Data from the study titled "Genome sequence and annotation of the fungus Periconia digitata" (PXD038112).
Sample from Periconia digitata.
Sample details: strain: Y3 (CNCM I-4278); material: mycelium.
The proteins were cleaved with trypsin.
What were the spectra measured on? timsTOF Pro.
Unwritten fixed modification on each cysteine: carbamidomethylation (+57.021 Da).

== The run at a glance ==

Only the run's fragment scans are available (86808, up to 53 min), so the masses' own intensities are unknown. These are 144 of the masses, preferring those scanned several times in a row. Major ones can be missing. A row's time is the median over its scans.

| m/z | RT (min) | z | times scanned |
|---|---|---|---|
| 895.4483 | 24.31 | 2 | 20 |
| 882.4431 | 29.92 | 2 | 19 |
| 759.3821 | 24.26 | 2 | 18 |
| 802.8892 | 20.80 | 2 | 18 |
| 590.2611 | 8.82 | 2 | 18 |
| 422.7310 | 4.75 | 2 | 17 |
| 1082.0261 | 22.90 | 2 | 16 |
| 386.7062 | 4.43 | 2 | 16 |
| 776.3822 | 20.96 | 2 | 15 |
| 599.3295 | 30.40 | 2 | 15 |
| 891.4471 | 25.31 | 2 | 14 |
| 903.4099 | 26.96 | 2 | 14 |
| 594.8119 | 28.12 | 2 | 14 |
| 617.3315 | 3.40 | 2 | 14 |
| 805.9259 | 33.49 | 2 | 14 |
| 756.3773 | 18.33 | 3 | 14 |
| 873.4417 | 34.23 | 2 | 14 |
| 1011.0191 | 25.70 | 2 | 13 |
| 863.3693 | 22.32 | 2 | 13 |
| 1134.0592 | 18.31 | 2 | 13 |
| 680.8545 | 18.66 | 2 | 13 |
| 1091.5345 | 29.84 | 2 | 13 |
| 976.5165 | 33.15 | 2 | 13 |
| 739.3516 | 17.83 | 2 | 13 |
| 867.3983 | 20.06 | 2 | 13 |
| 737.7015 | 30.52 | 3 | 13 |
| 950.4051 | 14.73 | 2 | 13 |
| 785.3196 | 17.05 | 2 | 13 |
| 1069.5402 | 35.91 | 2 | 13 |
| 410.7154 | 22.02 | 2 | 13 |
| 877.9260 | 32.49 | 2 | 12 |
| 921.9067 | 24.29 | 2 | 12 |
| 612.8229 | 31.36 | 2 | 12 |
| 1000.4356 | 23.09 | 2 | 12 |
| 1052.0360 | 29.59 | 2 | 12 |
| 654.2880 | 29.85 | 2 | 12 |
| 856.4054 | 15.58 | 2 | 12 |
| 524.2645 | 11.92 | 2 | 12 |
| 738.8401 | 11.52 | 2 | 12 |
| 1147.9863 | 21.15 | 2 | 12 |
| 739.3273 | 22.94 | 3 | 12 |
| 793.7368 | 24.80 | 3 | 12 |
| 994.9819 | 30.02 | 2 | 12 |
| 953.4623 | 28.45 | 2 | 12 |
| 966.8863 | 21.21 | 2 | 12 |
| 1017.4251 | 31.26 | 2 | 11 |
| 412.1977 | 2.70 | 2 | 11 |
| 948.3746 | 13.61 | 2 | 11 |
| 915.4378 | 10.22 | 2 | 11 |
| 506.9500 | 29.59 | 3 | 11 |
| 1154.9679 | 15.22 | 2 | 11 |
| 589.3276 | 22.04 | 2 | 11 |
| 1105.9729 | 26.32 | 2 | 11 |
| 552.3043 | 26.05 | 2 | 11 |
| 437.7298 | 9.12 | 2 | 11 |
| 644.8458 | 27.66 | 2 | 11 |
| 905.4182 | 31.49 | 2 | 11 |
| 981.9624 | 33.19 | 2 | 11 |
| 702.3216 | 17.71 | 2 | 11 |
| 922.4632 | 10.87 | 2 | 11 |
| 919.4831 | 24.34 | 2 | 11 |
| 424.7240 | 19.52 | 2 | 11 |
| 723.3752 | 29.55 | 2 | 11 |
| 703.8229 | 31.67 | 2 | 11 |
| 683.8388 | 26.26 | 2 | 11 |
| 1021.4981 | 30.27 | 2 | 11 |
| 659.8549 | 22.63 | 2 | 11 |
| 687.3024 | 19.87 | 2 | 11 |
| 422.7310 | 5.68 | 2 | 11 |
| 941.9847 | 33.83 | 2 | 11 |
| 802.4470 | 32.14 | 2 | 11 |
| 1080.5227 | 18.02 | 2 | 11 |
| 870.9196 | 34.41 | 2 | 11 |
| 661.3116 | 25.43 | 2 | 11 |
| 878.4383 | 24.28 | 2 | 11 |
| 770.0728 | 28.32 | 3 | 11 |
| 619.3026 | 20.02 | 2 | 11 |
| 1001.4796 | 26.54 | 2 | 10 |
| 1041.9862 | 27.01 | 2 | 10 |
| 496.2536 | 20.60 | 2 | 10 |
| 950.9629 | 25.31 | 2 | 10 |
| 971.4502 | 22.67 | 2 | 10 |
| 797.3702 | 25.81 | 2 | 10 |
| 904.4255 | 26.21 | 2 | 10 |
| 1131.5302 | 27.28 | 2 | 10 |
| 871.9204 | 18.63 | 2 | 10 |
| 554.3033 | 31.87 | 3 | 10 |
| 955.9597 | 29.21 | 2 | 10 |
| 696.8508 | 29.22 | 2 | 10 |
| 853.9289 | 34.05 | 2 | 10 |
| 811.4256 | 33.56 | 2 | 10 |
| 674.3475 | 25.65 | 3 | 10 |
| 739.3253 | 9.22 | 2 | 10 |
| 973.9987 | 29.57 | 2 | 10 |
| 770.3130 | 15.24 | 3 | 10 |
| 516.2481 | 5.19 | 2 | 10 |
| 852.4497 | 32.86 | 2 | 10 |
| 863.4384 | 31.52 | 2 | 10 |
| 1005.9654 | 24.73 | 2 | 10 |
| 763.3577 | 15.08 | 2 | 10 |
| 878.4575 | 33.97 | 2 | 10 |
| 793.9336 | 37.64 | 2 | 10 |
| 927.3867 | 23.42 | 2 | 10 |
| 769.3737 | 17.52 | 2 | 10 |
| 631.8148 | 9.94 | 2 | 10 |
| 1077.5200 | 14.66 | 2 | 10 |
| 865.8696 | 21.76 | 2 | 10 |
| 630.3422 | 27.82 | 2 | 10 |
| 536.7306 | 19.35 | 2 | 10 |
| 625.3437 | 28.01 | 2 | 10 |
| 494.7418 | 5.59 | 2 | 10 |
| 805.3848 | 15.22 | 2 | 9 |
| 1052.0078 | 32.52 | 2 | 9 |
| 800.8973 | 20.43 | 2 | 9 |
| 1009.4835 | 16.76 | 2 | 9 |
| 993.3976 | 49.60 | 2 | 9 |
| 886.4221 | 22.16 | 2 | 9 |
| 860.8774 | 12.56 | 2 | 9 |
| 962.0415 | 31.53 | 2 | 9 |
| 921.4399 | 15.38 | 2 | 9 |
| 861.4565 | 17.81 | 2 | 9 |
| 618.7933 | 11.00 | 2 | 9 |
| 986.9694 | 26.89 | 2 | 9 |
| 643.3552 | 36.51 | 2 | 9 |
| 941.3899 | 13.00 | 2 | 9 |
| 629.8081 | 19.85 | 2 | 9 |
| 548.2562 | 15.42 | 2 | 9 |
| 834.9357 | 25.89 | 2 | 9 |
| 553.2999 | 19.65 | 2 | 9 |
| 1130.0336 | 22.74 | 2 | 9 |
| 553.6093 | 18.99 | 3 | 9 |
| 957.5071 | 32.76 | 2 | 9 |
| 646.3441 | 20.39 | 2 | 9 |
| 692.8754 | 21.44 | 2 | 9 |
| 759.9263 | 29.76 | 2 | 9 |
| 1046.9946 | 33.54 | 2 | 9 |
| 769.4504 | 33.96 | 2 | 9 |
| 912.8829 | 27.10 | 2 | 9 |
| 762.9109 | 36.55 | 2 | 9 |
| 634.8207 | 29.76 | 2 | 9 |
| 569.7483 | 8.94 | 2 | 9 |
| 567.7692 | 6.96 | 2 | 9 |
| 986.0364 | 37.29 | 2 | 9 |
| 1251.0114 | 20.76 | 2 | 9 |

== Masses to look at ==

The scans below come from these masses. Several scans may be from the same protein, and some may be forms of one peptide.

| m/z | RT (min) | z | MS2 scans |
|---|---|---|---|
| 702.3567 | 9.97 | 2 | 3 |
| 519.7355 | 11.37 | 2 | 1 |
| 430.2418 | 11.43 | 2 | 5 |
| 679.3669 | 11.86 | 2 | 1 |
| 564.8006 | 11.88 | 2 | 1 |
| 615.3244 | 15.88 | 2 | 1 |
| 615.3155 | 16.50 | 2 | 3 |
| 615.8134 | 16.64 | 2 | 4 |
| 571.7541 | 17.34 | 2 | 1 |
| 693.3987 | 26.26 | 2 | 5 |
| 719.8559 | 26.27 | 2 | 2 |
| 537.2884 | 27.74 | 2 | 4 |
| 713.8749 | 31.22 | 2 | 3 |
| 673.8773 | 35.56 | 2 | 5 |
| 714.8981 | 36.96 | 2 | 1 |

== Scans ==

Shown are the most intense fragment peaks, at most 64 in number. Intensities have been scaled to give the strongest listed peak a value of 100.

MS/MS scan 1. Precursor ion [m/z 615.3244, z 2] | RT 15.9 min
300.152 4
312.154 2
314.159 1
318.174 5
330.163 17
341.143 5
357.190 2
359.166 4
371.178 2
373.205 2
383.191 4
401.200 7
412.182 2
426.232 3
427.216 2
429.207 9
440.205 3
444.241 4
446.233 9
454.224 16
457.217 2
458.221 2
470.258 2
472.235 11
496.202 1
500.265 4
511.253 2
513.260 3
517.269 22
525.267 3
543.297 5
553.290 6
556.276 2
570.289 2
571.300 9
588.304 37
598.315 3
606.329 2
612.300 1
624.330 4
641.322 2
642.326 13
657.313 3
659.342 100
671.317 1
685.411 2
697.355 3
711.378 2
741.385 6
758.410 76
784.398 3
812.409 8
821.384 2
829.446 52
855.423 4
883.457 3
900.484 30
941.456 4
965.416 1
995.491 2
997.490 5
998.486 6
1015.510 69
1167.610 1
Call: TLDAAVAAAQNGK
Estimated confidence: almost certain, 99%
Matched peaks: 318.174 -> y3 | 446.233 -> y4 | 517.269 -> y5 | 588.304 -> y6 | 659.342 -> y7 | 758.410 -> y8 | 829.446 -> y9 | 900.484 -> y10 | 1015.510 -> y11 | 330.163 -> b3 | 401.200 -> b4 | 472.235 -> b5 | 571.300 -> b6 | 429.207 -> y4-NH3 | 741.385 -> y8-NH3 | 883.457 -> y10-NH3 | 997.490 -> y11-H2O | 998.486 -> y11-NH3 | 312.154 -> b3-H2O | 383.191 -> b4-H2O | 454.224 -> b5-H2O | 553.290 -> b6-H2O | 624.330 -> b7-H2O | 373.205 -> a4 | 444.241 -> a5 | 300.152 -> LDA internal

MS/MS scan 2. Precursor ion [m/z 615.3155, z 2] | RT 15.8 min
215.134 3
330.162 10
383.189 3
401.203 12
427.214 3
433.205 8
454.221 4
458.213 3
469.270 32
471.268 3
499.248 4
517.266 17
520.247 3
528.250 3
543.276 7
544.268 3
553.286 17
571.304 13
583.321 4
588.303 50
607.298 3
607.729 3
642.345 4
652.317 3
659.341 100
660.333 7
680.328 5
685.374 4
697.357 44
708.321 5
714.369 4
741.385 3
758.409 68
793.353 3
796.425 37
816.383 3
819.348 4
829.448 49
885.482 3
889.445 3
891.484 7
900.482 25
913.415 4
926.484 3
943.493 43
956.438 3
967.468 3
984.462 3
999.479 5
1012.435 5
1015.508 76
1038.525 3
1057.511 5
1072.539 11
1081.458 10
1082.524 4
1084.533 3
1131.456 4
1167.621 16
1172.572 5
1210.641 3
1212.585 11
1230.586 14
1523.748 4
The same precursor as scan 1 and at about the same time. The peaks in common include scan 1's b6, y5, y6, y7, y8, y9, y10 and y11.
Call: TLDAAVAAAQNGK
Estimated confidence: highly likely, 90%
Matched peaks: 517.266 -> y5 | 588.303 -> y6 | 659.341 -> y7 | 758.409 -> y8 | 829.448 -> y9 | 900.482 -> y10 | 1015.508 -> y11 | 215.134 -> b2 | 330.162 -> b3 | 401.203 -> b4 | 571.304 -> b6 | 642.345 -> b7 | 741.385 -> y8-NH3 | 499.248 -> y11-H2O^2 | 383.189 -> b4-H2O | 454.221 -> b5-H2O | 553.286 -> b6-H2O
Probably mixed in: GVEFVNNPPQK [z=2] - 433.205 -> b4 | 469.270 -> y4 | 697.357 -> y6 | 796.425 -> y7 | 943.493 -> y8 | 1072.539 -> y9 | 1082.524 -> b10

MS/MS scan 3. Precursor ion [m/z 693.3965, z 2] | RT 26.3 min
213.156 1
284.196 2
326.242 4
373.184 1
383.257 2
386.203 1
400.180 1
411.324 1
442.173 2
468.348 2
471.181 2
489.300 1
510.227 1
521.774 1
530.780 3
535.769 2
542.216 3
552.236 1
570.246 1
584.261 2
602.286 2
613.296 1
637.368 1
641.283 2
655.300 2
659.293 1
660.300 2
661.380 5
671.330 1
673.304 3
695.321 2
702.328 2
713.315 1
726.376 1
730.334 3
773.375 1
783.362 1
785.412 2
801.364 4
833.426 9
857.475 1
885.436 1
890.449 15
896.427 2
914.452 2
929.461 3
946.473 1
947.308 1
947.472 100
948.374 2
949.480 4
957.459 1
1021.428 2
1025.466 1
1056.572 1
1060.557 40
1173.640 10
Call: IVIIGGGDTATVAAK
Estimated confidence: almost certain, 99%
Matched peaks: 489.300 -> y5 | 661.380 -> y7 | 833.426 -> y9 | 890.449 -> y10 | 947.472 -> y11 | 1060.557 -> y12 | 530.780 -> y12^2 | 1173.640 -> y13 | 213.156 -> b2 | 326.242 -> b3 | 929.461 -> y11-H2O | 521.774 -> y12-H2O^2 | 284.196 -> IIG internal

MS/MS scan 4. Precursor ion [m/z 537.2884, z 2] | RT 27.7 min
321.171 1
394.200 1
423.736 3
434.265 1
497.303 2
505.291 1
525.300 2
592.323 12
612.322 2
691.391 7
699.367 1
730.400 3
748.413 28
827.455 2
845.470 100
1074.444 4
Call: DLPGVSALSSK
Estimated confidence: almost certain, 99%
Matched peaks: 321.171 -> y3 | 434.265 -> y4 | 505.291 -> y5 | 592.323 -> y6 | 691.391 -> y7 | 748.413 -> y8 | 845.470 -> y9 | 730.400 -> y8-H2O | 827.455 -> y9-H2O | 525.300 -> PGVSAL internal

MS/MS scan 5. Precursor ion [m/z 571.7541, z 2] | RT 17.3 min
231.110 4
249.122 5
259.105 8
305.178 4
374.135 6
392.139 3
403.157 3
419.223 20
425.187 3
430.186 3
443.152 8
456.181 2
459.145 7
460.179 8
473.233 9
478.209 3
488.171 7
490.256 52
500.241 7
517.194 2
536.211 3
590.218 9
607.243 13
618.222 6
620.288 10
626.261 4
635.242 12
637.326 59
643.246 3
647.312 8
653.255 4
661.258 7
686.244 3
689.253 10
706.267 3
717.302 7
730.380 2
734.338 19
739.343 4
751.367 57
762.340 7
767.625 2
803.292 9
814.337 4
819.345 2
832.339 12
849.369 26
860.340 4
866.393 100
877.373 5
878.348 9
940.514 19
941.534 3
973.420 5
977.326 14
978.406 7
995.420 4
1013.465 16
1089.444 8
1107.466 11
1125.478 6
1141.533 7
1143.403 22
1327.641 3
Call: EFDNFANGTK
Estimated confidence: almost certain, 99%
Matched peaks: 305.178 -> y3 | 419.223 -> y4 | 490.256 -> y5 | 637.326 -> y6 | 751.367 -> y7 | 866.393 -> y8 | 1013.465 -> y9 | 392.139 -> b3 | 653.255 -> b5 | 473.233 -> y5-NH3 | 620.288 -> y6-NH3 | 734.338 -> y7-NH3 | 849.369 -> y8-NH3 | 425.187 -> y8-NH3^2 | 259.105 -> b2-H2O | 374.135 -> b3-H2O | 488.171 -> b4-H2O | 635.242 -> b5-H2O | 706.267 -> b6-H2O | 978.406 -> b9-H2O | 249.122 -> a2

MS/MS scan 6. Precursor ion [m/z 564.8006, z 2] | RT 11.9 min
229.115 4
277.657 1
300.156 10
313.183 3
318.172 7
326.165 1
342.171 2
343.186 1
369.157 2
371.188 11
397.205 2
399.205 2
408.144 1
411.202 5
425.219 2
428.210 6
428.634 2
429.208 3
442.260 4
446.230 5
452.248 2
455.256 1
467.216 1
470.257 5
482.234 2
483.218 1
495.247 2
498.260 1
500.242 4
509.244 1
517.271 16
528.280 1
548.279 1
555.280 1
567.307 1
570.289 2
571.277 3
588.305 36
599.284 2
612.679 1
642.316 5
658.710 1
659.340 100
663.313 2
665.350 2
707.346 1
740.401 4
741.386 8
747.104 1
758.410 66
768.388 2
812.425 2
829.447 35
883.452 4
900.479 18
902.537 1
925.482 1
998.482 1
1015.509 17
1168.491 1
Against scan 2, the neutral mass is about 101.03 Da lighter. The peaks in common include scan 2's y5, y6, y7, y8, y9, y10 and y11.
Call: LDAAVAAAQNGK
Estimated confidence: almost certain, 99%
Matched peaks: 318.172 -> y3 | 446.230 -> y4 | 517.271 -> y5 | 588.305 -> y6 | 659.340 -> y7 | 758.410 -> y8 | 829.447 -> y9 | 900.479 -> y10 | 1015.509 -> y11 | 229.115 -> b2 | 300.156 -> b3 | 371.188 -> b4 | 470.257 -> b5 | 925.482 -> b10 | 429.208 -> y4-NH3 | 500.242 -> y5-NH3 | 571.277 -> y6-NH3 | 642.316 -> y7-NH3 | 741.386 -> y8-NH3 | 812.425 -> y9-NH3 | 883.452 -> y10-NH3 | 998.482 -> y11-NH3 | 452.248 -> b5-H2O | 665.350 -> b8-H2O | 442.260 -> a5 | 313.183 -> AAVA internal

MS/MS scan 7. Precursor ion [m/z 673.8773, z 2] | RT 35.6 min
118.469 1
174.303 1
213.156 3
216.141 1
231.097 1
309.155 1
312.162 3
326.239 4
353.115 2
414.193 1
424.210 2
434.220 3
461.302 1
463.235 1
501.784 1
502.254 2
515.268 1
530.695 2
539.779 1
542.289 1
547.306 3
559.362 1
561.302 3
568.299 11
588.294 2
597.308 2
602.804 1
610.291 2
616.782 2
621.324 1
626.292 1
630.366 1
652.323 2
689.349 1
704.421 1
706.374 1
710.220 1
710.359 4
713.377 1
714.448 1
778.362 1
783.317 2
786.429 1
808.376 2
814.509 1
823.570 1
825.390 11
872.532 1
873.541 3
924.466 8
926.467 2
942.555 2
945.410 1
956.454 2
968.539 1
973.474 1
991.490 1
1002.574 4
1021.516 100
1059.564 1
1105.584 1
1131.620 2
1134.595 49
Call: IVLPVDYITADK
Estimated confidence: almost certain, 99%
Matched peaks: 434.220 -> y4 | 547.306 -> y5 | 710.359 -> y6 | 825.390 -> y7 | 924.466 -> y8 | 1021.516 -> y9 | 1134.595 -> y10 | 213.156 -> b2 | 326.239 -> b3 | 808.376 -> y7-NH3 | 502.254 -> y9-H2O^2 | 588.294 -> PVDYI internal

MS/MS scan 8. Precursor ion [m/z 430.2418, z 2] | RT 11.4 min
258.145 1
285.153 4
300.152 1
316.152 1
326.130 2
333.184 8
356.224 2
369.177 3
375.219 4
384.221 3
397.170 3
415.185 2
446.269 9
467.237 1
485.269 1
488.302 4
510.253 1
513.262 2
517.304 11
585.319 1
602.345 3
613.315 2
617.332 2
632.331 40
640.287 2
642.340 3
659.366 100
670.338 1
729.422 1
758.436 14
Call: TVGNLVEK
Estimated confidence: almost certain, 99%
Matched peaks: 375.219 -> y3 | 488.302 -> y4 | 602.345 -> y5 | 659.366 -> y6 | 758.436 -> y7 | 258.145 -> b3 | 485.269 -> b5 | 585.319 -> y5-NH3 | 642.340 -> y6-NH3 | 285.153 -> GNL internal | 384.221 -> VGNL internal

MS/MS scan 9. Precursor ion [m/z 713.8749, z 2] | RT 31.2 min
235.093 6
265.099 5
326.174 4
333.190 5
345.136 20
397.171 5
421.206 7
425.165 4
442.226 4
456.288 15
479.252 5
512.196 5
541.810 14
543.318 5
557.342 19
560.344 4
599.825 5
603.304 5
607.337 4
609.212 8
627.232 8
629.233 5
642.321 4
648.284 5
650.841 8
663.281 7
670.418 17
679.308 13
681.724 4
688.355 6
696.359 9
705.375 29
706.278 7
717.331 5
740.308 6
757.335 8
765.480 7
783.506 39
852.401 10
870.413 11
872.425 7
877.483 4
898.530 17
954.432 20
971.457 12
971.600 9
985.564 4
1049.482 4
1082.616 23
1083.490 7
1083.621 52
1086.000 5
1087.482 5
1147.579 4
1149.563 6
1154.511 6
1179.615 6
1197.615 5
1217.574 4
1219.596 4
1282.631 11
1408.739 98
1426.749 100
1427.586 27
Call: QTDPSDLITPLAR
Estimated confidence: almost certain, 99%
Matched peaks: 456.288 -> y4 | 557.342 -> y5 | 670.418 -> y6 | 783.506 -> y7 | 898.530 -> y8 | 985.564 -> y9 | 1082.616 -> y10 | 541.810 -> y10^2 | 345.136 -> b3 | 757.335 -> b7 | 870.413 -> b8 | 971.457 -> b9 | 765.480 -> y7-H2O | 1179.615 -> y11-H2O | 425.165 -> b4-NH3 | 512.196 -> b5-NH3 | 627.232 -> b6-NH3 | 740.308 -> b7-NH3 | 852.401 -> b8-H2O | 954.432 -> b9-NH3 | 705.375 -> parent-NH3^2 | 1426.749 -> parent

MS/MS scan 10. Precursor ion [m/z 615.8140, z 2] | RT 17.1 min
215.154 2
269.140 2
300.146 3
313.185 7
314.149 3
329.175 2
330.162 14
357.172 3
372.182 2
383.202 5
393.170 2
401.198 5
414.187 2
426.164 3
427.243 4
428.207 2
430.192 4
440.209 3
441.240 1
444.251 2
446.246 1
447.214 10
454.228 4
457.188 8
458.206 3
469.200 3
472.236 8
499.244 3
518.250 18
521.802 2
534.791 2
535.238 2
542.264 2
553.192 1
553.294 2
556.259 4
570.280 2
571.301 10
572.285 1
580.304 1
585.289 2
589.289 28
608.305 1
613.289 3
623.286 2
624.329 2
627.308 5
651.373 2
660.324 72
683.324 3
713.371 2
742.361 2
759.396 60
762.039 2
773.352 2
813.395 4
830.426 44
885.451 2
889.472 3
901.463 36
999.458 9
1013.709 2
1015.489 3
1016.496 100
Against scan 1, this peptide measures about 0.98 Da heavier. Shared peaks include scan 1's b3, b4, b5 and b6. Moved by the same mass: scan 1's y4 to 447.214, y5 to 518.250, y6 to 589.289, y7 to 660.324, y8 to 759.396.
Call: TLDAAVAAAQN[+0.9840]GK
Estimated confidence: almost certain, 98%
Matched peaks: 447.214 -> y4 | 518.250 -> y5 | 589.289 -> y6 | 660.324 -> y7 | 759.396 -> y8 | 830.426 -> y9 | 901.463 -> y10 | 1016.496 -> y11 | 330.162 -> b3 | 401.198 -> b4 | 472.236 -> b5 | 571.301 -> b6 | 713.371 -> b8 | 430.192 -> y4-NH3 | 742.361 -> y8-NH3 | 813.395 -> y9-NH3 | 999.458 -> y11-NH3 | 454.228 -> b5-H2O | 553.294 -> b6-H2O | 624.329 -> b7-H2O | 313.185 -> AAVA internal | 357.172 -> DAAV internal

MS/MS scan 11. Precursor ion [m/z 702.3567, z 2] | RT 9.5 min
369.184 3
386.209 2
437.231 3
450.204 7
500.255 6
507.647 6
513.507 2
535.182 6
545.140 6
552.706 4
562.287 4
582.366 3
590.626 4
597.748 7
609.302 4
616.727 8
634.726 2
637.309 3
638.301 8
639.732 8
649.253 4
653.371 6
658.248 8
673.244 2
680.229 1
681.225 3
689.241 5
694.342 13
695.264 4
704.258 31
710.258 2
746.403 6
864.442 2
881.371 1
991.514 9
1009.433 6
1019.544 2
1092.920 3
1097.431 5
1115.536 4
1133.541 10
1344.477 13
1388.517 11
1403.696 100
Call: SAINNHNAPVPNR
Estimated confidence: more likely than not, 65%
Competing matches: something unlisted - less likely, 35%
Matched peaks: 653.371 -> y6 | 386.209 -> b4 | 500.255 -> b5 | 637.309 -> b6 | 1115.536 -> y10-NH3 | 369.184 -> b4-NH3

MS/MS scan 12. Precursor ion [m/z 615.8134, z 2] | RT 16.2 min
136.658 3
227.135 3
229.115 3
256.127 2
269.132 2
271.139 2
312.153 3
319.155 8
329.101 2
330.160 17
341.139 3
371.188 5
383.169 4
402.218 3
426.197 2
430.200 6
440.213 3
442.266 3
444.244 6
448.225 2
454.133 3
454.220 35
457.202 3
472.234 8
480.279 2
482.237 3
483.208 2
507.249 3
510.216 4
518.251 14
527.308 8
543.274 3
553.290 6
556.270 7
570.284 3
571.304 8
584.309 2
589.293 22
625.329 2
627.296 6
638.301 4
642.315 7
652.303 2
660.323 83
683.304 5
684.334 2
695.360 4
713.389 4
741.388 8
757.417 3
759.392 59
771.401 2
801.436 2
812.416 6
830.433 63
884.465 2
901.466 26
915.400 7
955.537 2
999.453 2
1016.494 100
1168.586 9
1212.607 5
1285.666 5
Same precursor as scan 10. Shared peaks include that scan's b6, y5, y6, y7, y8, y9, y10 and y11.
Call: TLDAAVAAAQN[+0.9840]GK
Estimated confidence: highly likely, 95%
Matched peaks: 319.155 -> y3 | 518.251 -> y5 | 589.293 -> y6 | 660.323 -> y7 | 759.392 -> y8 | 830.433 -> y9 | 901.466 -> y10 | 1016.494 -> y11 | 330.160 -> b3 | 472.234 -> b5 | 571.304 -> b6 | 713.389 -> b8 | 999.453 -> y11-NH3 | 312.153 -> b3-H2O | 454.220 -> b5-H2O | 553.290 -> b6-H2O | 695.360 -> b8-H2O | 444.244 -> a5 | 229.115 -> LD internal | 271.139 -> AAQ internal | 371.188 -> LDAA internal

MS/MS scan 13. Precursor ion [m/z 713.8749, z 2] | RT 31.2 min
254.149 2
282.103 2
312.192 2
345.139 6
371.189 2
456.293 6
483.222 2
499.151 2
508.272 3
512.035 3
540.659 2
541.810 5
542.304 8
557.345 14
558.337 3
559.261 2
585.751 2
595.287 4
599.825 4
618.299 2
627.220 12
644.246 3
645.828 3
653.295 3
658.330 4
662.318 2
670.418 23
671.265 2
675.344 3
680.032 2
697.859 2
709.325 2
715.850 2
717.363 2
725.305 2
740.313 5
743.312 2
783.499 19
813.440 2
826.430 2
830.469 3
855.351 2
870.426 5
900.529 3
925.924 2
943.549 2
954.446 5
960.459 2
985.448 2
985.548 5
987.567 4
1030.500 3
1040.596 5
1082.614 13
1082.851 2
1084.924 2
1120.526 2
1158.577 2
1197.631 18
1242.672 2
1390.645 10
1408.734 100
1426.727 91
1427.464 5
Same precursor as scan 9 and at about the same time. The peaks in common include scan 9's b8, y4, y5, y6, y7, y9, y10 and y10^2.
Call: QTDPSDLITPLAR
Estimated confidence: almost certain, 99%
Matched peaks: 456.293 -> y4 | 557.345 -> y5 | 670.418 -> y6 | 783.499 -> y7 | 985.548 -> y9 | 1082.614 -> y10 | 541.810 -> y10^2 | 1197.631 -> y11 | 345.139 -> b3 | 644.246 -> b6 | 870.426 -> b8 | 627.220 -> b6-NH3 | 740.313 -> b7-NH3 | 954.446 -> b9-NH3 | 312.192 -> ITP internal

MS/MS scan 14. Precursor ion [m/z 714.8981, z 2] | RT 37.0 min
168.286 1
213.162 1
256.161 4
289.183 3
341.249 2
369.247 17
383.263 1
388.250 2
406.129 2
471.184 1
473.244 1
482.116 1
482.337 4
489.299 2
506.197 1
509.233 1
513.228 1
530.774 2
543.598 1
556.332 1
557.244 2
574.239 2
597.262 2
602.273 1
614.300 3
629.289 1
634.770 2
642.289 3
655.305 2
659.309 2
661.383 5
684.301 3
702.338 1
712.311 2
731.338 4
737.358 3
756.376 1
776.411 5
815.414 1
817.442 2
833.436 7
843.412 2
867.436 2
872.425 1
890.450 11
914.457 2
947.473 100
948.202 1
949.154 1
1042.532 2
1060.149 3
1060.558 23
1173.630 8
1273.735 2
Against scan 3, the neutral mass is about 43.00 Da heavier. The peaks in common include scan 3's y5, y7, y9, y10, y11, y12, y12^2 and y13. Shifted by that mass: scan 3's b2 to 256.161, b3 to 369.247.
Call: [+43.0058]-IVIIGGGDTATVAAK
Estimated confidence: highly likely, 85%
Competing matches: something unlisted - less likely, 15%
Matched peaks: 289.183 -> y3 | 388.250 -> y4 | 489.299 -> y5 | 661.383 -> y7 | 776.411 -> y8 | 833.436 -> y9 | 890.450 -> y10 | 947.473 -> y11 | 1060.558 -> y12 | 530.774 -> y12^2 | 1173.630 -> y13 | 256.161 -> b2 | 369.247 -> b3 | 482.337 -> b4 | 815.414 -> y9-H2O | 1042.532 -> y12-H2O | 341.249 -> a3 | 383.263 -> VIIG internal

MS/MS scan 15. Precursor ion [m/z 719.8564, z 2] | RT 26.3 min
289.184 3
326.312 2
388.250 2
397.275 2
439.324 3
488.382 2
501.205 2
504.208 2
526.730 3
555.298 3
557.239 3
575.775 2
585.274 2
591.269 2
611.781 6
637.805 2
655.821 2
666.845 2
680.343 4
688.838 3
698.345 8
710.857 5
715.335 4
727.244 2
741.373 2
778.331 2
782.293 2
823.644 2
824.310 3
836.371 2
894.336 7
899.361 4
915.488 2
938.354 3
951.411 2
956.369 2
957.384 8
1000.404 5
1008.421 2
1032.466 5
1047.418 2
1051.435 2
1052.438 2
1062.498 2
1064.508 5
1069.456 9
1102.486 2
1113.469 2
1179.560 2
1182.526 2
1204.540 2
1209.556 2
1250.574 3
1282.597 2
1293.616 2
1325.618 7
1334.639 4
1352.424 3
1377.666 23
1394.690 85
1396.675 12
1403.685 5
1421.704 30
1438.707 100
Call: IVIIGGGDTATVAAK, carrying an iron(III) ion in place of three protons (+52.911 Da) at an undetermined site
Estimated confidence: about even, 40%
Competing matches: something unlisted - about even, 60%
Matched peaks: 289.184 -> y3 | 388.250 -> y4 | 1000.404 -> y11 | 1113.469 -> y12 | 557.239 -> y12^2 | 1325.618 -> y14 | 439.324 -> b4 | 778.331 -> b8 | 710.857 -> parent-H2O^2 | 1438.707 -> parent

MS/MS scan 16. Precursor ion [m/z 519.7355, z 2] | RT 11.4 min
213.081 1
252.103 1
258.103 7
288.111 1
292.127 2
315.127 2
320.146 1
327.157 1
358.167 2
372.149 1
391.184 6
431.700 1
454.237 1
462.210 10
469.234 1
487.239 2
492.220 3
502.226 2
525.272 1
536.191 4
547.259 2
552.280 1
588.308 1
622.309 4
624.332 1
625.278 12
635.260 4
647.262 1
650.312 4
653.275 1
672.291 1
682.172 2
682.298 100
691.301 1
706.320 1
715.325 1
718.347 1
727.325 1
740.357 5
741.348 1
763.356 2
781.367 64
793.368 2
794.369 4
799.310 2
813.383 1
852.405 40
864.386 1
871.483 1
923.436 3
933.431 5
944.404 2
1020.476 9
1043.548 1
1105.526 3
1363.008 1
Call: DAAVGYAEDK
Estimated confidence: almost certain, 99%
Matched peaks: 391.184 -> y3 | 462.210 -> y4 | 625.278 -> y5 | 682.298 -> y6 | 781.367 -> y7 | 852.405 -> y8 | 923.436 -> y9 | 258.103 -> b3 | 763.356 -> y7-H2O | 292.127 -> GYA internal

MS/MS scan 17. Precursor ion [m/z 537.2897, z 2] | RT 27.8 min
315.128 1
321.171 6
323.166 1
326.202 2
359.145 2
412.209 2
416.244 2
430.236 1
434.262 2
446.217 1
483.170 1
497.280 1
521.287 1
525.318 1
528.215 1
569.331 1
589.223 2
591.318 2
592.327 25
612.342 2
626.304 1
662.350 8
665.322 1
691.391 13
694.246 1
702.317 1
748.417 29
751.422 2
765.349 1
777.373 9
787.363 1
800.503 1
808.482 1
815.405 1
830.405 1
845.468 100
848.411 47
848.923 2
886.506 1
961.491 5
Same precursor as scan 4 and at about the same time. The peaks in common include scan 4's y3, y4, y6, y7, y8 and y9.
Call: DLPGVSALSSK
Estimated confidence: almost certain, 99%
Matched peaks: 321.171 -> y3 | 434.262 -> y4 | 592.327 -> y6 | 691.391 -> y7 | 748.417 -> y8 | 845.468 -> y9 | 416.244 -> y4-H2O

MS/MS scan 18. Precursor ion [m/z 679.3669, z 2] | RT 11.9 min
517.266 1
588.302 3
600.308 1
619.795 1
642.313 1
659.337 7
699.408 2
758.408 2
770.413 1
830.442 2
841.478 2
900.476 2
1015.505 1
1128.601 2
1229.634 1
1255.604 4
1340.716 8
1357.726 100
Against scan 1, the neutral mass is about 128.09 Da heavier. The peaks in common include scan 1's y5, y6, y7, y8, y10 and y11.
Call: KTLDAAVAAAQNGK
Estimated confidence: almost certain, 99%
Matched peaks: 517.266 -> y5 | 588.302 -> y6 | 659.337 -> y7 | 758.408 -> y8 | 900.476 -> y10 | 1015.505 -> y11 | 1128.601 -> y12 | 1229.634 -> y13 | 699.408 -> b7 | 841.478 -> b9 | 642.313 -> y7-NH3 | 1357.726 -> parent

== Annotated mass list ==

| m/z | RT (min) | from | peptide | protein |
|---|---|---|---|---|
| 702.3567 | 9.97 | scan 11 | SAINNHNAPVPNR (uncertain) | Uncharacterized protein (A0A9W4UF10), if the peptide is right |
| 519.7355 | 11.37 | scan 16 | DAAVGYAEDK | Phosphoglycerate kinase (A0A9W4U2F6) |
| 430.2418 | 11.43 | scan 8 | TVGNLVEK | Phosphoglycerate kinase (A0A9W4U2F6) |
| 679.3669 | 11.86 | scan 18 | KTLDAAVAAAQNGK | Phosphoglycerate kinase (A0A9W4U2F6) |
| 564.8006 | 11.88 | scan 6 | LDAAVAAAQNGK | Phosphoglycerate kinase (A0A9W4U2F6) |
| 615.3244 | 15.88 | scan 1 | TLDAAVAAAQNGK | Phosphoglycerate kinase (A0A9W4U2F6) |
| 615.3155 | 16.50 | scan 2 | TLDAAVAAAQNGK | Phosphoglycerate kinase (A0A9W4U2F6) |
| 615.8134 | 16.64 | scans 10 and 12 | TLDAAVAAAQN[+0.9840]GK | Phosphoglycerate kinase (A0A9W4U2F6) |
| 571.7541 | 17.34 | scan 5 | EFDNFANGTK | Phosphoglycerate kinase (A0A9W4U2F6) |
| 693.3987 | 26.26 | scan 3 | IVIIGGGDTATVAAK | Phosphoglycerate kinase (A0A9W4U2F6) |
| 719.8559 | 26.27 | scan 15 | IVIIGGGDTATVAAK and an iron(III) ion in place of three protons (+52.911 Da), position not fixed by the fragments (only a guess) | Phosphoglycerate kinase (A0A9W4U2F6), if the peptide is right |
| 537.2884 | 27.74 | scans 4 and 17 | DLPGVSALSSK | Phosphoglycerate kinase (A0A9W4U2F6) |
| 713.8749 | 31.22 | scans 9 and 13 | QTDPSDLITPLAR | Uncharacterized protein (A0A9W4UF10) |
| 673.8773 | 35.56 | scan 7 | IVLPVDYITADK | Phosphoglycerate kinase (A0A9W4U2F6) |
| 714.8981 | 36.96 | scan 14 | [+43.0058]-IVIIGGGDTATVAAK | Phosphoglycerate kinase (A0A9W4U2F6) |

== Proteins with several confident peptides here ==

- Scans 1, 2, 3, 4, 5, 6, 7, 8, 10, 12, 14, 16, 17 and 18: 9 peptides of Phosphoglycerate kinase (PDIGIT_LOCUS637, A0A9W4U2F6). These scans cover residues 265-272, 280-291, 295-304, 344-382 and 407-417 of its 417 residues. Scan 15 may belong here too.